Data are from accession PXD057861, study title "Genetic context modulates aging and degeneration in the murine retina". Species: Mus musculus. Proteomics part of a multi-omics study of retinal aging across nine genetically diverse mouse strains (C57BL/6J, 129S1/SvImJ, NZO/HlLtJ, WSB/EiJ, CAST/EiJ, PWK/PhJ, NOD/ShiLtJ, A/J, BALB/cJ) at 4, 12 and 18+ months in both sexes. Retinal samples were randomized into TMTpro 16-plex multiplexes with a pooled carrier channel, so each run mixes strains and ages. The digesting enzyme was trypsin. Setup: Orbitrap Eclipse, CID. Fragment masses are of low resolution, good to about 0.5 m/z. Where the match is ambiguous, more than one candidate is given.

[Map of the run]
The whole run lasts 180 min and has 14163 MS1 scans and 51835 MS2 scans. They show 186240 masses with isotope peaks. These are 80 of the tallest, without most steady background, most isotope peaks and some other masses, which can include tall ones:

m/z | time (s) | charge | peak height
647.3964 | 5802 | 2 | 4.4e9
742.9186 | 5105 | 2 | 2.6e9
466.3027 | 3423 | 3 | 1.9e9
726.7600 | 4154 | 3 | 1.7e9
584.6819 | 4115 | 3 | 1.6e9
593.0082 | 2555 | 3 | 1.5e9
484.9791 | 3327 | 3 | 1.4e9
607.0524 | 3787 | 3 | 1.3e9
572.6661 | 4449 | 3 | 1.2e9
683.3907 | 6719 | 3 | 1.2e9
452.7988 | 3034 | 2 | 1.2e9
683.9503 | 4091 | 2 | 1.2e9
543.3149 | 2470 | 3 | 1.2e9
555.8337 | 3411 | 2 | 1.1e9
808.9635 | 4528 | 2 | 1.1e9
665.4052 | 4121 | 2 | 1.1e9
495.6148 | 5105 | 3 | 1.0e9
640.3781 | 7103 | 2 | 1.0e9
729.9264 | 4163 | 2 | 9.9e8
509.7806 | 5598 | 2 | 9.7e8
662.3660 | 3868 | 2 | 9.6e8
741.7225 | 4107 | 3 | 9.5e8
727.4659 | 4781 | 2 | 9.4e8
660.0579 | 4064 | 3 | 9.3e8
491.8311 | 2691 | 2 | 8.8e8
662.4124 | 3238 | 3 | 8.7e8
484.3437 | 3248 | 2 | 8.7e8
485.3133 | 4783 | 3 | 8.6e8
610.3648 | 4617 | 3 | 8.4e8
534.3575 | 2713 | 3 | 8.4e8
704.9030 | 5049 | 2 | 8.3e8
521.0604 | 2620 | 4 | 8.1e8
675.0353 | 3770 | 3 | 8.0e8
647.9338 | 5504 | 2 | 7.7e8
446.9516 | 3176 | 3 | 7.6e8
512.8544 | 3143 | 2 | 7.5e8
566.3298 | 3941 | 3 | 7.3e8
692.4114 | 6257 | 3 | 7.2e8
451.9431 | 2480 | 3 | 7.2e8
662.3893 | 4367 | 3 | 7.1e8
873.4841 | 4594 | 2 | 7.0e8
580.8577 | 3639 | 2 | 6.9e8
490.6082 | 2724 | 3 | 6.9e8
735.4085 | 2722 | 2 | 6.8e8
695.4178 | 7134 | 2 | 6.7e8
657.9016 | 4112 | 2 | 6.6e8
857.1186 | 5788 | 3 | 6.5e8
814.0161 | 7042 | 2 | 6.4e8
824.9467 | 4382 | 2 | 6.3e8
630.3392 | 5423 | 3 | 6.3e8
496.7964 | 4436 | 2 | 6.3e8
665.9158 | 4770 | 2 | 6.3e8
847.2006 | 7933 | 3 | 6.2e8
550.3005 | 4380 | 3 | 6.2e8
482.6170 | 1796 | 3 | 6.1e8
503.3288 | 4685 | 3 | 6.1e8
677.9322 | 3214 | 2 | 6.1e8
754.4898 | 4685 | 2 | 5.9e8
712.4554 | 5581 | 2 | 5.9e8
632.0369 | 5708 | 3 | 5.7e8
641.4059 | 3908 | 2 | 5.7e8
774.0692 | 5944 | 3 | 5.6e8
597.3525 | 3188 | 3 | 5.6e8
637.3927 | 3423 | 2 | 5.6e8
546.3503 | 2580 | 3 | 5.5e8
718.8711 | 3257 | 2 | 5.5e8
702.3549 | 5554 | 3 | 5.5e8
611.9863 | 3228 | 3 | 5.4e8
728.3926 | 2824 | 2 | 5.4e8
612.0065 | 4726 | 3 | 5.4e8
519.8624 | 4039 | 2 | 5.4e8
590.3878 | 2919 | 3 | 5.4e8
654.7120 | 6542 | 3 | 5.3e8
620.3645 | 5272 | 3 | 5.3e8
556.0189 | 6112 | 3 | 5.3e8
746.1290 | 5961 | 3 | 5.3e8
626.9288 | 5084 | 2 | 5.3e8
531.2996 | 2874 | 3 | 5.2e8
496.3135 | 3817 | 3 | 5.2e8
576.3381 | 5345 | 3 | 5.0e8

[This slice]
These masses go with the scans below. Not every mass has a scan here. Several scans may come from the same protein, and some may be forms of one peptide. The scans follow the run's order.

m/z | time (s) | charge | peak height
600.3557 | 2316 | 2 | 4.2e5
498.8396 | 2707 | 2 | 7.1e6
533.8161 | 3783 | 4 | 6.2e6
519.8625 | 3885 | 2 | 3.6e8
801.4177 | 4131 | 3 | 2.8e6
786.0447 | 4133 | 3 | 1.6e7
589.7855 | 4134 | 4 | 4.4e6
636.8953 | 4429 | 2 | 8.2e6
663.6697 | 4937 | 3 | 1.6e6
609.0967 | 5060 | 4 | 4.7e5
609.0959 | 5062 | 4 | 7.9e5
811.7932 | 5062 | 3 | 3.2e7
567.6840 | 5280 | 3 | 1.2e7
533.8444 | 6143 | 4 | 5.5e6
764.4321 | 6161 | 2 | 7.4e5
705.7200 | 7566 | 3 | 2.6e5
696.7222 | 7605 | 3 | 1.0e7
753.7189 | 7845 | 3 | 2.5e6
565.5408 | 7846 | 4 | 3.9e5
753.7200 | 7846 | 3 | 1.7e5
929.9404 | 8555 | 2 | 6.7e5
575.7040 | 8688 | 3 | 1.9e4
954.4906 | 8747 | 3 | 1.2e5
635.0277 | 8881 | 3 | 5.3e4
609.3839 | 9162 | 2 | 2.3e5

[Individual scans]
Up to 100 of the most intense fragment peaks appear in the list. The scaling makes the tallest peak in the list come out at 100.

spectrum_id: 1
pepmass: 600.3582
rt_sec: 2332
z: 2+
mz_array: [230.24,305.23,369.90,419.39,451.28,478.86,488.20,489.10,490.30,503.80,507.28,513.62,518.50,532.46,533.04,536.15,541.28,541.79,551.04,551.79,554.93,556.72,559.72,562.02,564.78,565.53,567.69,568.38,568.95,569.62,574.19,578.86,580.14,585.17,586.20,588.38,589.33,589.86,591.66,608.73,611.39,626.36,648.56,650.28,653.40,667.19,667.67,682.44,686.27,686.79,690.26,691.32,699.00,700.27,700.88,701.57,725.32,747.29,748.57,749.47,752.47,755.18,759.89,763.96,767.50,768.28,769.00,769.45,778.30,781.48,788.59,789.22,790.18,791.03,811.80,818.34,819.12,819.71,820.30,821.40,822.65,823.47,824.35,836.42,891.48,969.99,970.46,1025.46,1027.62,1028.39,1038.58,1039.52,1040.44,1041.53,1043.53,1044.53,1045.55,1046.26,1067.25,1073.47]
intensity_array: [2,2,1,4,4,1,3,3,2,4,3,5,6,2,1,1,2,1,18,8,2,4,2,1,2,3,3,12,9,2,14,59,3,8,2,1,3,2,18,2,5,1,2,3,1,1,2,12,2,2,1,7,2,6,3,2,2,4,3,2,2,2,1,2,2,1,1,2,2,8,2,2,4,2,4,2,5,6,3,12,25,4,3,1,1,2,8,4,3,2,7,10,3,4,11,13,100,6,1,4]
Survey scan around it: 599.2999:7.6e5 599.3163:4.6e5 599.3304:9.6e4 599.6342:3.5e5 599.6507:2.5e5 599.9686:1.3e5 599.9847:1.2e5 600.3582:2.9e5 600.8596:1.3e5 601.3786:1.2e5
Peptide call: (+304.21)-NVLAEPPR (20%) / (+304.21)-GGGGGTGK(+304.21) via the M+1 peak (5%) / none of these (75%)
More than one peptide fits the precursor and some of the fragments.
Protein: Neuronal cell adhesion molecule (Nrcam, Q810U4), if the peptide is right
Peak annotations (top candidate): b1 419.39, b2 518.50, precursor-18^2 591.66, y6 682.44, y7 781.48

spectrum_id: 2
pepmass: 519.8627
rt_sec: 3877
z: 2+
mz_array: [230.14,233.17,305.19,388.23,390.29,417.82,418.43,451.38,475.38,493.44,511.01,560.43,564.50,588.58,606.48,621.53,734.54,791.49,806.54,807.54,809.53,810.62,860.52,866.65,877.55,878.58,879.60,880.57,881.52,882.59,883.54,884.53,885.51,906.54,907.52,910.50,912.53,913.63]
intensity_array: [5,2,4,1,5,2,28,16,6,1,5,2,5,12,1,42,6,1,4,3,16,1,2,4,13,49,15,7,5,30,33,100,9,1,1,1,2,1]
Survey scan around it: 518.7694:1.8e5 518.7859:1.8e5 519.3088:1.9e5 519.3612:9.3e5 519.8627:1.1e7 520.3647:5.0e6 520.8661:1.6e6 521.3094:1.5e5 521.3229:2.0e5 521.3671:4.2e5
Peptide call: unassigned

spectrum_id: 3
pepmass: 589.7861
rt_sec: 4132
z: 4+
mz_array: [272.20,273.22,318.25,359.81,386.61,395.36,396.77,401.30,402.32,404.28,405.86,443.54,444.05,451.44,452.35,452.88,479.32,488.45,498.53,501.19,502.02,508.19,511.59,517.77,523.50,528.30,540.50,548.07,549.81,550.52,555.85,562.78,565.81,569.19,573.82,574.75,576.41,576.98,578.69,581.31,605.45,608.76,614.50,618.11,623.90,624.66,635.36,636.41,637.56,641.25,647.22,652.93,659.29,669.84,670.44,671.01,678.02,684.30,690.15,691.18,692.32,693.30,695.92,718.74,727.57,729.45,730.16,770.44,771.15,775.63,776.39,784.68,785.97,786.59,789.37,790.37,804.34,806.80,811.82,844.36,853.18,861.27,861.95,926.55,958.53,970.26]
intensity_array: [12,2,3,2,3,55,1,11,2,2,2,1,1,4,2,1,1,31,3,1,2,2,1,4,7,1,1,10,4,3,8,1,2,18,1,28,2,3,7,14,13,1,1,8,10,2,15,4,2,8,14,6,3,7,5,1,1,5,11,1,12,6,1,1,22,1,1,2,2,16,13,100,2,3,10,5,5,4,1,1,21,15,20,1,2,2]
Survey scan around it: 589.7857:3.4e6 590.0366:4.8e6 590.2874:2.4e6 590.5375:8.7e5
Peptide call: (+304.21)-YHIYNVDEDNPGFSEPR (99%)
Protein: Rhodopsin kinase GRK1 (Grk1, Q9WVL4)
Peak annotations: y2 272.20, y5^2 318.25, b3^2 359.81, y7^2 395.36, y3 401.30, y3 iso1 402.32, y4 488.45, b5^2 498.53, b6^2 548.07, y10^2 574.75, b2 or b7^2 605.45, y5 635.36, y5 iso1 636.41, b8^2 669.84, y6 692.32, y6 iso1 693.30, b9^2 727.57, b10-18^2 775.63, b10^2 784.68, y7 789.37, y7 iso1 790.37, b12^2 861.27

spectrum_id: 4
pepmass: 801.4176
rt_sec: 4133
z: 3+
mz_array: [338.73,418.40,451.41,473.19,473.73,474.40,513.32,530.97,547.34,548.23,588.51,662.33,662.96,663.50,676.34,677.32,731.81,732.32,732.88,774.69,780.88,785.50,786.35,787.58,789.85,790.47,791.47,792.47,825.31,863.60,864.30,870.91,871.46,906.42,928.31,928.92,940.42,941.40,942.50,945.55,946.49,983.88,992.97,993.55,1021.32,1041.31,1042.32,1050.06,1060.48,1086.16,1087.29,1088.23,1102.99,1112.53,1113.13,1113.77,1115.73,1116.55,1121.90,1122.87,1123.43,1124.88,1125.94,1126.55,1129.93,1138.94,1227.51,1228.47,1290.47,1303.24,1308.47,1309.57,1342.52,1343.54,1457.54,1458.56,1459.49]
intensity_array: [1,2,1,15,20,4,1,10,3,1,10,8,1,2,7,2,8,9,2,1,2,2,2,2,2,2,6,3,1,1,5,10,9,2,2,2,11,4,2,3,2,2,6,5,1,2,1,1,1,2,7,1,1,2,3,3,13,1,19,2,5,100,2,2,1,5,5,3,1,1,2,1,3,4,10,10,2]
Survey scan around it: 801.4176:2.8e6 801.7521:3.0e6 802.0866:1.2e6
Peptide call: (+304.21)-IEDYDTADDDLRPQK(+304.21) (99%)
Protein: Rhodopsin kinase GRK1 (Grk1, Q9WVL4)
Peak annotations: y5^2 473.73, y6^2 530.97, b2 547.34, b2 iso1 548.23, y7^2 588.51, b3 662.33, y3 676.34, y3 iso1 677.32, y10^2 732.32, y11^2 789.85, y12^2 870.91, y13^2 928.31, b5 940.42, b5 iso1 941.40, y5 945.55, y5 iso1 946.49, y14-18^2 983.88, y14^2 992.97, b7 1112.53, b8 1227.51, b8 iso1 1228.47, b9 1342.52, b10 1457.54, b10 iso1 1458.56

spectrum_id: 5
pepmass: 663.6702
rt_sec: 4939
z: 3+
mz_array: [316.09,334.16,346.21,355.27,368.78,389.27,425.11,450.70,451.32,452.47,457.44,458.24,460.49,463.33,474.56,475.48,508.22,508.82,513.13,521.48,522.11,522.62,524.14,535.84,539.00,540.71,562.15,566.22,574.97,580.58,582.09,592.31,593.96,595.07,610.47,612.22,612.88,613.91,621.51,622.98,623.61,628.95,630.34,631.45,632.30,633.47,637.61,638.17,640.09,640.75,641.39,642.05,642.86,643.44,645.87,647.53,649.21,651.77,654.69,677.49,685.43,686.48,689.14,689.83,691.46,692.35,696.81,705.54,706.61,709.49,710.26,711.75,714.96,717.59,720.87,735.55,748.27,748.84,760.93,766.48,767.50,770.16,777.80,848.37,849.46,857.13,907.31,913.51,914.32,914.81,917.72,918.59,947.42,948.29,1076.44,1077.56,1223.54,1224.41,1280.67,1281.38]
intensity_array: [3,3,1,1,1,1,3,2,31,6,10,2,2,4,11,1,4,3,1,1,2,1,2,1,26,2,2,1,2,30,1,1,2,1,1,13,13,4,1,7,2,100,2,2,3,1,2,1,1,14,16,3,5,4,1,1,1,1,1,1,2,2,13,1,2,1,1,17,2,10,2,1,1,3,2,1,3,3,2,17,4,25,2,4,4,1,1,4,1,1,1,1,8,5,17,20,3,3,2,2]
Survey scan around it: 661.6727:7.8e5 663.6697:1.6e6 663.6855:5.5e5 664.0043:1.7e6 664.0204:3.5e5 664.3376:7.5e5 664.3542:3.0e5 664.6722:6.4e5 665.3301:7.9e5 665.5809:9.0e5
Peptide call: (+304.21)-GYC(+57.02)YVEFGEEK(+304.21) (99%)
Protein: Spliceosome associated factor 3, U4/U6 recycling protein (Sart3, Q9JLI8)
Peak annotations: a1 334.16, y1 451.32, y1 iso1 452.47, y5^2 457.44, b5^2 474.56, b6^2 539.00, y2 580.58, b7^2 612.22, b8^2 640.75, y3-18 691.46, y3-18 iso1 692.35, b9^2 705.54, y3 709.49, y4 766.48, y4 iso1 767.50, b10^2 770.16, b4 848.37, y5 913.51, y5 iso1 914.32, b5 947.42, b5 iso1 948.29, b6 1076.44, b7 1223.54, b7 iso1 1224.41

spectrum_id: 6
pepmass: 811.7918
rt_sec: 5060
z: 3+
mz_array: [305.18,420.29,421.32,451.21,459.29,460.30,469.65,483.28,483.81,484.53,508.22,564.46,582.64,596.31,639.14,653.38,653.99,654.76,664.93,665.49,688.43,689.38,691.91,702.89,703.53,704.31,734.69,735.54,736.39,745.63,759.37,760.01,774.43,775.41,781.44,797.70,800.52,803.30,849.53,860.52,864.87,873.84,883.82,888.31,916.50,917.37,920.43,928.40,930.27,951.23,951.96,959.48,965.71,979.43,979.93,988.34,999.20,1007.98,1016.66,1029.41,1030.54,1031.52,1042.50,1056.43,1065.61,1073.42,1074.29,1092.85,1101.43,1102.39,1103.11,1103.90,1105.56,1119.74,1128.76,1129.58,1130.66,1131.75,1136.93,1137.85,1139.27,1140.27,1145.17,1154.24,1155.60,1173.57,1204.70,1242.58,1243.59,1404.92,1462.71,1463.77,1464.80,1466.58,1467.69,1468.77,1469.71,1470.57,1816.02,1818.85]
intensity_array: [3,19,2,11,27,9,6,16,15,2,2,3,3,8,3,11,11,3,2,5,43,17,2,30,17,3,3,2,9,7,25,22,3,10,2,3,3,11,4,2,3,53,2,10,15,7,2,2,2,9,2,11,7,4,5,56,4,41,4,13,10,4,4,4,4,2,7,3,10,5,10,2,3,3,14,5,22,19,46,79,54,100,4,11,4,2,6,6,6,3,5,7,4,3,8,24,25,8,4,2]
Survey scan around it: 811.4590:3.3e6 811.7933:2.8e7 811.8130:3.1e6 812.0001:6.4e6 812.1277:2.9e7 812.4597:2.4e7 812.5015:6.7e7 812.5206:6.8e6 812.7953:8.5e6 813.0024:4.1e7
Peptide call: (+304.21)-DLK(+304.21)PENVLLDNDGNIR (99%)
Protein: Rhodopsin kinase GRK1 (Grk1, Q9WVL4)
Peak annotations: b1 420.29, b1 iso1 421.32, y4 459.29, y4 iso1 460.30, b3^2 483.28, b6^2 653.38, y6 688.43, y6 iso1 689.38, b7^2 702.89, b8^2 759.37, y7 803.30, b10^2 873.84, y8 916.50, y8 iso1 917.37, y14^2 951.23, b3 965.71, b12^2 988.34, y15^2 1007.98, b13^2 1016.66, y10 1128.76, y10 iso1 1129.58, b7 1404.92, y13 1468.77, y13 iso1 1469.71

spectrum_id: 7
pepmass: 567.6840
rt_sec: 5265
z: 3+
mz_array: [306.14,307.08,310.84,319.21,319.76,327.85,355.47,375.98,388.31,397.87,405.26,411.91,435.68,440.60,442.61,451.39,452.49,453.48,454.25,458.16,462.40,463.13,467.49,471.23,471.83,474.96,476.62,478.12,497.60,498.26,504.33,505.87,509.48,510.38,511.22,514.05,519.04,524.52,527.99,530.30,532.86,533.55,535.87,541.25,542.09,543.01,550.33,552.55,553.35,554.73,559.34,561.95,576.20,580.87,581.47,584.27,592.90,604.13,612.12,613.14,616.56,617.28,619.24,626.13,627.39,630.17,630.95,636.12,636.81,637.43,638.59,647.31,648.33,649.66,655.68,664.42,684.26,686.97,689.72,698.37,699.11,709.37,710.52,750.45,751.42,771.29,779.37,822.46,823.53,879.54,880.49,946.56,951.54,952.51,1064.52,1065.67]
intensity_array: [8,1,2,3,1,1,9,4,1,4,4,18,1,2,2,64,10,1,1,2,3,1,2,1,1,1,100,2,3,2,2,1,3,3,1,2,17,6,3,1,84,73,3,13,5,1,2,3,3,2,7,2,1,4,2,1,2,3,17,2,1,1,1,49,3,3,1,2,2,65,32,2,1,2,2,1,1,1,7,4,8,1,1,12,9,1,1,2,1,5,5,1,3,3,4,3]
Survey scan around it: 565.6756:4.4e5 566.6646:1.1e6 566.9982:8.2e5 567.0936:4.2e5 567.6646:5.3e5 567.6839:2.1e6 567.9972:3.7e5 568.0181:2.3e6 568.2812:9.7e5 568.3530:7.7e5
Peptide call: (+304.21)-HVPALELWK(+304.21) (99%)
Protein: Rhodopsin kinase GRK1 (Grk1, Q9WVL4)
Peak annotations: b4^2 355.47, b5^2 411.91, y1 451.39, y1 iso1 452.49, b6^2 476.62, b2 541.25, b2 iso1 542.09, y7^2 580.87, b8^2 626.13, y2 637.43, y2 iso1 638.59, y3 750.45, b5 822.46, b5 iso1 823.53, y4 879.54, b6 951.54, b7 1064.52

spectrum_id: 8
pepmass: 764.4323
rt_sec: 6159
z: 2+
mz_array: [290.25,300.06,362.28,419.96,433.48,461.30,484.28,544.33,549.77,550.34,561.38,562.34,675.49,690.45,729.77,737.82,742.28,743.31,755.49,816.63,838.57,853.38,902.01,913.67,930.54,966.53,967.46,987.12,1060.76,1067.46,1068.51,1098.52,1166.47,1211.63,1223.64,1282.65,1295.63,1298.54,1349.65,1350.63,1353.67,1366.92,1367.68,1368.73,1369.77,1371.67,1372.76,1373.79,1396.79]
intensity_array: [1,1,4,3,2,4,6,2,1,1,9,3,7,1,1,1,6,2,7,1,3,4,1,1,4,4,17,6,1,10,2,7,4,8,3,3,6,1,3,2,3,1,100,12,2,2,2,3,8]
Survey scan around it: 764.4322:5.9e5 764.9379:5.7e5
Peptide call: (+304.21)-GVTLYEMIAAR (99%)
Protein: Rhodopsin kinase GRK1 (Grk1, Q9WVL4)
Peak annotations: b1 362.28, a2 433.48, b2 461.30, y5 561.38, b4 675.49, precursor-18^2 755.49, b5 838.57, y7 853.38, y8 966.53, b6 967.46, y9 1067.46, y9 iso1 1068.51, b7 1098.52, y10 1166.47, b8 1211.63, b9 1282.65, b10 1353.67

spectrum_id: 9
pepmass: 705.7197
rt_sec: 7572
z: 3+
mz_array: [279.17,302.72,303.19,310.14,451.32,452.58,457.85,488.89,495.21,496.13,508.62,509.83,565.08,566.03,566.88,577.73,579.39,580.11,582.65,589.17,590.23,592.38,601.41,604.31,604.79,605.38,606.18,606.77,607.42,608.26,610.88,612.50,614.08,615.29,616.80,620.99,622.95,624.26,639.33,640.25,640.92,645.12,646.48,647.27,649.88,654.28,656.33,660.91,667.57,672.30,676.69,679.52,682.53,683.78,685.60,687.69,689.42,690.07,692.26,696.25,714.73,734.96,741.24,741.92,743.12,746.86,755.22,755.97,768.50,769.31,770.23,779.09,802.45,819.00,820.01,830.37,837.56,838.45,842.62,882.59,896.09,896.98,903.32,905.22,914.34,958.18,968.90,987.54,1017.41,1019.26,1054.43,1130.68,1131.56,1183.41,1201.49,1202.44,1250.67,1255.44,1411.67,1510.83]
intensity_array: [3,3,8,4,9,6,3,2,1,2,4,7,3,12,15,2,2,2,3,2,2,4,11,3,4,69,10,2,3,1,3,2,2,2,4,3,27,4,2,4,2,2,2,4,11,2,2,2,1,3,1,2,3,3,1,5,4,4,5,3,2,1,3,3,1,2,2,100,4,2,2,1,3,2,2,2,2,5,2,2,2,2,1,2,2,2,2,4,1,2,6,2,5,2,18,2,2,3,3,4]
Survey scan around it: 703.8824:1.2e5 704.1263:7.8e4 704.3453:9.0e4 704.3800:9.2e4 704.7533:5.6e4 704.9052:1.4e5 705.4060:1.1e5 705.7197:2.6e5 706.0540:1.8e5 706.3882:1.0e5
Peptide call: (+304.21)-FEWDGDFPLVPGK(+304.21) (99%)
Protein: Serine/threonine-protein kinase LMTK1 (Aatk, Q80YE4)
Peak annotations: y3^2 303.19, y1 451.32, y6^2 457.85, b7^2 601.41, y3 605.38, b8^2 649.88, b10^2 755.97, b6 1054.43, b7 1201.49, b7 iso1 1202.44, b9 1411.67, b10 1510.83

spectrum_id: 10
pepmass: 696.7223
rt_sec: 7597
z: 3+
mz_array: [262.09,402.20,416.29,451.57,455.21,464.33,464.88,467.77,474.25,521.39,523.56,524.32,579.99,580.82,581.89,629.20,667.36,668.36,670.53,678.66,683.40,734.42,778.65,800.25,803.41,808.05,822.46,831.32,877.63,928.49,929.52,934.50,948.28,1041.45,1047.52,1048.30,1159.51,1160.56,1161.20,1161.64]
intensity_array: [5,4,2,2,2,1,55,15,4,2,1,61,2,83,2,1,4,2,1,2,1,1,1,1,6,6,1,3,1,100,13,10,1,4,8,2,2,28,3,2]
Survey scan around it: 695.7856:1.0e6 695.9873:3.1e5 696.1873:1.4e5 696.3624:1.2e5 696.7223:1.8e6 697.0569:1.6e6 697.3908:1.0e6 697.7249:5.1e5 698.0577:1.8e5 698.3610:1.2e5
Peptide call: (+304.21)-QLEAGMLIPPFIPDSR (99%)
Protein: Rhodopsin kinase GRK1 (Grk1, Q9WVL4)
Peak annotations: y2 262.09, b5^2 402.20, y8^2 464.88, b6^2 467.77, y4 474.25, y9^2 521.39, b7^2 524.32, b8^2 580.82, b5 803.41, b12^2 808.05, y7 831.32, y8 928.49, y8 iso1 929.52, b6 934.50, y9 1041.45, b7 1047.52, b8 1160.56

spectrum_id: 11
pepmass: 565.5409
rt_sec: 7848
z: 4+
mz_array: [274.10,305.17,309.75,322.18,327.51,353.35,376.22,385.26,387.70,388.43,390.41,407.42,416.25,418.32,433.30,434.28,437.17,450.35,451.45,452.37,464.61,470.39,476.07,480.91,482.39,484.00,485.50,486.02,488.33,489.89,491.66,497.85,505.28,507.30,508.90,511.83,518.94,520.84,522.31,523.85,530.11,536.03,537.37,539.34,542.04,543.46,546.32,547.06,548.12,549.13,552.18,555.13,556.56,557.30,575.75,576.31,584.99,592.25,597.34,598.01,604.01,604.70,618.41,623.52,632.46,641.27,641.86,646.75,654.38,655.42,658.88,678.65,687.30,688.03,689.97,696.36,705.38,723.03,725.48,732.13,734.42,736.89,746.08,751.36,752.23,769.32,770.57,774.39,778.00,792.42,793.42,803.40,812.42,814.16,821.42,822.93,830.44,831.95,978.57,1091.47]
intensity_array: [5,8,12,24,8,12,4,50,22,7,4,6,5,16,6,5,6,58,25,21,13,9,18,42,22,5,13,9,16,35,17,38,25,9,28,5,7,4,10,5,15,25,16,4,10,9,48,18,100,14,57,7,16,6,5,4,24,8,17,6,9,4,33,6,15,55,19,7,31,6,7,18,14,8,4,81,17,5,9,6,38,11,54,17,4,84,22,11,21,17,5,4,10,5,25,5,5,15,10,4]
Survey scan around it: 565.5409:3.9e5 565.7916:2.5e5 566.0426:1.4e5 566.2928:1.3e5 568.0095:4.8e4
Peptide call: (+304.21)-EALSSWLQDGVDGFQFR (99%)
Protein: Amino acid transporter heavy chain SLC3A2 (Slc3a2, P10852)
Peak annotations: y2-17 305.17, y2 322.18, y6^2 385.26, y3-17 433.30, y3 450.35, b6^2 489.89, b2 505.28, y9^2 520.84, y10^2 584.99, y4 597.34, b3 618.41, y11^2 641.27, y5 654.38, y5 iso1 655.42, b9-18^2 658.88, b10^2 696.36, b4 705.38, y12^2 734.42, b11-18^2 736.89, b11^2 746.08, y6-18 751.36, y6-18 iso1 752.23, y6 769.32, b5-18 774.39, y13^2 778.00, b5 792.42, b5 iso1 793.42, b12^2 803.40, y14^2 821.42, b13-18^2 822.93, b13^2 831.95, b6 978.57

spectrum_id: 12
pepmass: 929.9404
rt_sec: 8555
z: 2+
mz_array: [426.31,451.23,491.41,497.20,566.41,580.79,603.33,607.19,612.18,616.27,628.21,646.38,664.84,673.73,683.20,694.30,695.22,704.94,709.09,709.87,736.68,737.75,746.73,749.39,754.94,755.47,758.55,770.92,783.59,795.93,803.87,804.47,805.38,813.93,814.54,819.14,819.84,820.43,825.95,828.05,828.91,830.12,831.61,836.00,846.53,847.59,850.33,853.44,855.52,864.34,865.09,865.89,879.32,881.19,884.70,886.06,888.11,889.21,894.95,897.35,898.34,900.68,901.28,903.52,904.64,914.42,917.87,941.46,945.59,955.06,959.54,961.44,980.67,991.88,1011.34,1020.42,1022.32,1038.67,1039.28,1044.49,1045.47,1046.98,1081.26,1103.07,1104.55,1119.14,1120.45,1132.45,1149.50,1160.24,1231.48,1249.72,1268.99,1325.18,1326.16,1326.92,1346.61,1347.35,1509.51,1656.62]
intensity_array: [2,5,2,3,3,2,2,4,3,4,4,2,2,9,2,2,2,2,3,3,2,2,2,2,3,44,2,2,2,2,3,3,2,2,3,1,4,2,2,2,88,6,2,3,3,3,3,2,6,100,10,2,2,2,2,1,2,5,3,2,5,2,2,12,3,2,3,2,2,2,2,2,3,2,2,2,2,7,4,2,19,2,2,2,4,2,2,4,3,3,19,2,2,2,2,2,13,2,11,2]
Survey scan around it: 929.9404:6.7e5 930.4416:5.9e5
Peptide call: (+304.21)-GEEYDFSVDYFAL (90%)
Protein: Rhodopsin kinase GRK1 (Grk1, Q9WVL4)
Peak annotations: y5 628.21, a4 or b10^2 755.47, b5 898.34, b6 1045.47, a7 1104.55, b7 1132.45, b8 1231.48, b9 1346.61, b10 1509.51

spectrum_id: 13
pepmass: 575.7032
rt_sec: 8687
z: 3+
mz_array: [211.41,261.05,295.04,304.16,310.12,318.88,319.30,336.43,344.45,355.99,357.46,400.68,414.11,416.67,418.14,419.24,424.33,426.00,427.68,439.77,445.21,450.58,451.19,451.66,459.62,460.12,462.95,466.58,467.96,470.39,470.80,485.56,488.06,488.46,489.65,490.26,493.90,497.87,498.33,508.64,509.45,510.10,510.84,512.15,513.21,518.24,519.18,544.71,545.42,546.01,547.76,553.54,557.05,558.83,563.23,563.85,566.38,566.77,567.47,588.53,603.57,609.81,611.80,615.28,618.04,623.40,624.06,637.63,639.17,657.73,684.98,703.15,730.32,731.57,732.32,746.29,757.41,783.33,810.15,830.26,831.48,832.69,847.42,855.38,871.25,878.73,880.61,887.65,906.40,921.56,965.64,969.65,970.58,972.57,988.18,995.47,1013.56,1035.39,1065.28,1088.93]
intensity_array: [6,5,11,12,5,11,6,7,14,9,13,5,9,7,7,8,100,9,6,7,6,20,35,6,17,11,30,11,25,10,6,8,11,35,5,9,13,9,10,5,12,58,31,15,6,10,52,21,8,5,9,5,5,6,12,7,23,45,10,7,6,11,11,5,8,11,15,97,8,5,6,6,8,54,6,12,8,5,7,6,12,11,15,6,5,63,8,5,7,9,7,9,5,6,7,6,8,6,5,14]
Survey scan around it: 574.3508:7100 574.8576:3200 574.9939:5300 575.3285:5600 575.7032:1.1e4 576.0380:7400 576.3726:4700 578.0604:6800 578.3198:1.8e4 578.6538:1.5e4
Peptide call: (+304.21)-LSIIFPLWK(+304.21) (90%)
Protein: Phosphatidylinositol 4-phosphate 3-kinase C2 domain-containing subunit alpha (Pik3c2a, Q61194)
Peak annotations: b4-18^2 357.46, y4^2 424.33, y1 451.19, b6^2 488.46, y5^2 497.87, y2 637.63, b4 731.57, b5 878.73, b7 1088.93

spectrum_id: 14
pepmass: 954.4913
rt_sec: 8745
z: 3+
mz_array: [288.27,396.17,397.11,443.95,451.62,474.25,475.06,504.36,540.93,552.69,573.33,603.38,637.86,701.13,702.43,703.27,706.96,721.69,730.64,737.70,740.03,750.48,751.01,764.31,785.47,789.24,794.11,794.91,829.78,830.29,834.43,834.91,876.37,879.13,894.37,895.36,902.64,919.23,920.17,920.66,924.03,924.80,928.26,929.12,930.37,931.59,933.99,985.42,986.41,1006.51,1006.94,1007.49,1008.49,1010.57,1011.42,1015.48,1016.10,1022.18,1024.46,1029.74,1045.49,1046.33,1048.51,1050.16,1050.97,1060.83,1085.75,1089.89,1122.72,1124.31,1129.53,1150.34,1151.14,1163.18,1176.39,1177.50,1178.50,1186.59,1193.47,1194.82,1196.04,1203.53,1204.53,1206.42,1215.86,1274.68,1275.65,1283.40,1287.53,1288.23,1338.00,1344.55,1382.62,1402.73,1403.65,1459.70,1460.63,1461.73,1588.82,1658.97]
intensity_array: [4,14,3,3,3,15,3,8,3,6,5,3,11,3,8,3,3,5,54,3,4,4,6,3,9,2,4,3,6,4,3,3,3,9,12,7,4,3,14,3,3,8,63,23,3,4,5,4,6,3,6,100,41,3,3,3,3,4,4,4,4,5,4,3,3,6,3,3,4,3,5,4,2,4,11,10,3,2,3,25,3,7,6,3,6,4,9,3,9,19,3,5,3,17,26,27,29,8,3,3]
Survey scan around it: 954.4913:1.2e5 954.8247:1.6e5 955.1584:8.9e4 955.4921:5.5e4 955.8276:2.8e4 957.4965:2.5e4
Peptide call: (+304.21)-QNSEMIPVAQPSVMDDIEVWLR (99%)
Protein: TOM1-like protein 2 (Tom1l2, Q5SRX1)
Peak annotations: y2 288.27, y3 474.25, y3 iso1 475.06, b6^2 504.36, y4 573.33, b9^2 637.86, y5 702.43, y5 iso1 703.27, y12^2 730.64, b11^2 750.48, b5-18 876.37, y15^2 879.13, b5 894.37, b5 iso1 895.36, y16^2 928.26, b6 1007.49, b6 iso1 1008.49, y8 1045.49, y18^2 1050.16, y9 1176.39, y9 iso1 1177.50, b8-17 1186.59, b19^2 1194.82, b8 1203.53, b8 iso1 1204.53, b9 1274.68, y10 1275.65, b20^2 1287.53, b10 1402.73, y12 1459.70, y12 iso1 1460.63

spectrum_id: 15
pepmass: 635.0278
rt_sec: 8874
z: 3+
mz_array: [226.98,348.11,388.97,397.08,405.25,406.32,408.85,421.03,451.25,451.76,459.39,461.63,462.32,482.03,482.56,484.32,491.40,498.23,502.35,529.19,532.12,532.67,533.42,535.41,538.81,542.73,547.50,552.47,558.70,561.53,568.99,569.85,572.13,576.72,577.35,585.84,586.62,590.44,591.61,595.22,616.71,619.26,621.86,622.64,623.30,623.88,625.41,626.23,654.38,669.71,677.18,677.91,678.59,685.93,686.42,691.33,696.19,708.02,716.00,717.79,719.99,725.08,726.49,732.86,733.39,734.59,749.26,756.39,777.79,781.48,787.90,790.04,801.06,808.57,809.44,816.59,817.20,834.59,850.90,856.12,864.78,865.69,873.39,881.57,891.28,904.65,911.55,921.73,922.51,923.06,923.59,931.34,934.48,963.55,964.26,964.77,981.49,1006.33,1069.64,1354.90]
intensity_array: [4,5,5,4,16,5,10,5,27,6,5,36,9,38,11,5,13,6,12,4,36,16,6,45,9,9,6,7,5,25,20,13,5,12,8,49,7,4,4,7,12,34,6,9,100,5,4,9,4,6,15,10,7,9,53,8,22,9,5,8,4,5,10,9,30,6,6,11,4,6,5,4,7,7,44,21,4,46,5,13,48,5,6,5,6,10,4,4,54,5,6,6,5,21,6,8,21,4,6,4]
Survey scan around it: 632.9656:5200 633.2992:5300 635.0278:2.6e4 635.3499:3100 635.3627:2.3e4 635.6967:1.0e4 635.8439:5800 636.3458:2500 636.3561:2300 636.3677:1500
Peptide call: (+304.21)-LYDLLFTNSPFLR (99%)
Protein: Protein Aster-B (Gramd1b, Q80TI0)
Peak annotations: b4^2 405.25, y7-18^2 408.85, y8^2 491.40, y4 532.12, b6^2 535.41, y9-18^2 538.81, b7-18^2 576.72, b7^2 585.84, y5 619.26, b9^2 686.42, b3 696.19, y6 733.39, b11^2 808.57, b4 809.44, y7 834.59, b12-18^2 856.12, b12^2 864.78, b5-18 904.65, b5 922.51, y8 981.49, b6 1069.64

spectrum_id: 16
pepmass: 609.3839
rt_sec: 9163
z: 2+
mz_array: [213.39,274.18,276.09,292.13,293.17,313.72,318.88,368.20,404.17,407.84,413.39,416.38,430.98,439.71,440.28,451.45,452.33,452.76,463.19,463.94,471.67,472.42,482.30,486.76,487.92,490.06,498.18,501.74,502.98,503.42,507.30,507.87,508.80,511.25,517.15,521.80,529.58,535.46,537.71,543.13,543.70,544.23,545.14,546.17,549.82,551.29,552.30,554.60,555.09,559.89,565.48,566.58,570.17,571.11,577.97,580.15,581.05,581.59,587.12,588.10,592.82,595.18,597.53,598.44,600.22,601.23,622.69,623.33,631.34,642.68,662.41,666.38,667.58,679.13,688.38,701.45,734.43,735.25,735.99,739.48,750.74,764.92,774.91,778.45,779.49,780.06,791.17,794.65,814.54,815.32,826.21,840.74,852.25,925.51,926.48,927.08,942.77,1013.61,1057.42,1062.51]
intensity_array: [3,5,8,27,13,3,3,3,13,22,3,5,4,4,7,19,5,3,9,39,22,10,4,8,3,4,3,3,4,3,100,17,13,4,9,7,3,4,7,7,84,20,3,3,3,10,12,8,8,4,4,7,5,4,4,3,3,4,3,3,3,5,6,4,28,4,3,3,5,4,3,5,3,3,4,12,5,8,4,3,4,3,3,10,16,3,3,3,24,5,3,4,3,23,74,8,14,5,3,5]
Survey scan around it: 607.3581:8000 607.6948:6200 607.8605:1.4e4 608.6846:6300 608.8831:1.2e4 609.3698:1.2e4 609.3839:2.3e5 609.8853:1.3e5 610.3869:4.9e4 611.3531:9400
Peptide call: (+304.21)-VLALIQAW (70%) / none of these (30%)
Protein: TOM1-like protein 2 (Tom1l2, Q5SRX1), if the peptide is right
Peak annotations: y2 276.09, y3 or b1 404.17, y4 or b2 517.15, precursor-18^2 600.22, y6 or b4 701.45, y7 or b5 814.54, b6-17 925.51, b6 942.77, b7 1013.61

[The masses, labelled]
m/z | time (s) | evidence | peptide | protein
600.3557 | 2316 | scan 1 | (+304.21)-NVLAEPPR (only a guess) | Nrcam, if the peptide is right
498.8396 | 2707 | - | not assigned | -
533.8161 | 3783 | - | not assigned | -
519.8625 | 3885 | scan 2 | not assigned | -
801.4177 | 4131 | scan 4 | (+304.21)-IEDYDTADDDLRPQK(+304.21) | Grk1
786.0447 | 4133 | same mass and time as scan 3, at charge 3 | (+304.21)-YHIYNVDEDNPGFSEPR | Grk1
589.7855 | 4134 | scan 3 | (+304.21)-YHIYNVDEDNPGFSEPR | Grk1
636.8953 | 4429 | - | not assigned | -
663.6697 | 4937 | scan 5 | (+304.21)-GYC(+57.02)YVEFGEEK(+304.21) | Sart3
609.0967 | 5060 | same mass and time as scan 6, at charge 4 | (+304.21)-DLK(+304.21)PENVLLDNDGNIR | Grk1
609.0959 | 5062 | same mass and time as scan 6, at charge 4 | (+304.21)-DLK(+304.21)PENVLLDNDGNIR | Grk1
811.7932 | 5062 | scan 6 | (+304.21)-DLK(+304.21)PENVLLDNDGNIR | Grk1
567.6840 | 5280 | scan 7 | (+304.21)-HVPALELWK(+304.21) | Grk1
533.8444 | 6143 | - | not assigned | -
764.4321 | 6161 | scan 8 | (+304.21)-GVTLYEMIAAR | Grk1
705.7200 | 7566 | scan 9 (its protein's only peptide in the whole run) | (+304.21)-FEWDGDFPLVPGK(+304.21) | Aatk (rests on one peptide)
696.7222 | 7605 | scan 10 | (+304.21)-QLEAGMLIPPFIPDSR | Grk1
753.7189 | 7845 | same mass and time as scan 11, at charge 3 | (+304.21)-EALSSWLQDGVDGFQFR | Slc3a2
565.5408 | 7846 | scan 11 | (+304.21)-EALSSWLQDGVDGFQFR | Slc3a2
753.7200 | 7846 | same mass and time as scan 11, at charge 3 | (+304.21)-EALSSWLQDGVDGFQFR | Slc3a2
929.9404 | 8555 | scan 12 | (+304.21)-GEEYDFSVDYFAL | Grk1
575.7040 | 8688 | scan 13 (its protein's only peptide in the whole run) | (+304.21)-LSIIFPLWK(+304.21) | Pik3c2a (rests on one peptide)
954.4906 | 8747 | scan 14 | (+304.21)-QNSEMIPVAQPSVMDDIEVWLR | Tom1l2
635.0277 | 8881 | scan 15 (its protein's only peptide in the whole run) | (+304.21)-LYDLLFTNSPFLR | Gramd1b (rests on one peptide)
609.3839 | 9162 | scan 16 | (+304.21)-VLALIQAW (uncertain) | Tom1l2, if the peptide is right

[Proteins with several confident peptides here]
- Scans 3, 4, 6, 7, 8, 10 and 12: 7 peptides of Rhodopsin kinase GRK1 (Grk1, Q9WVL4). These scans cover residues 82-90, 92-106, 277-293, 317-332, 366-389 and 462-477 of its 564 residues.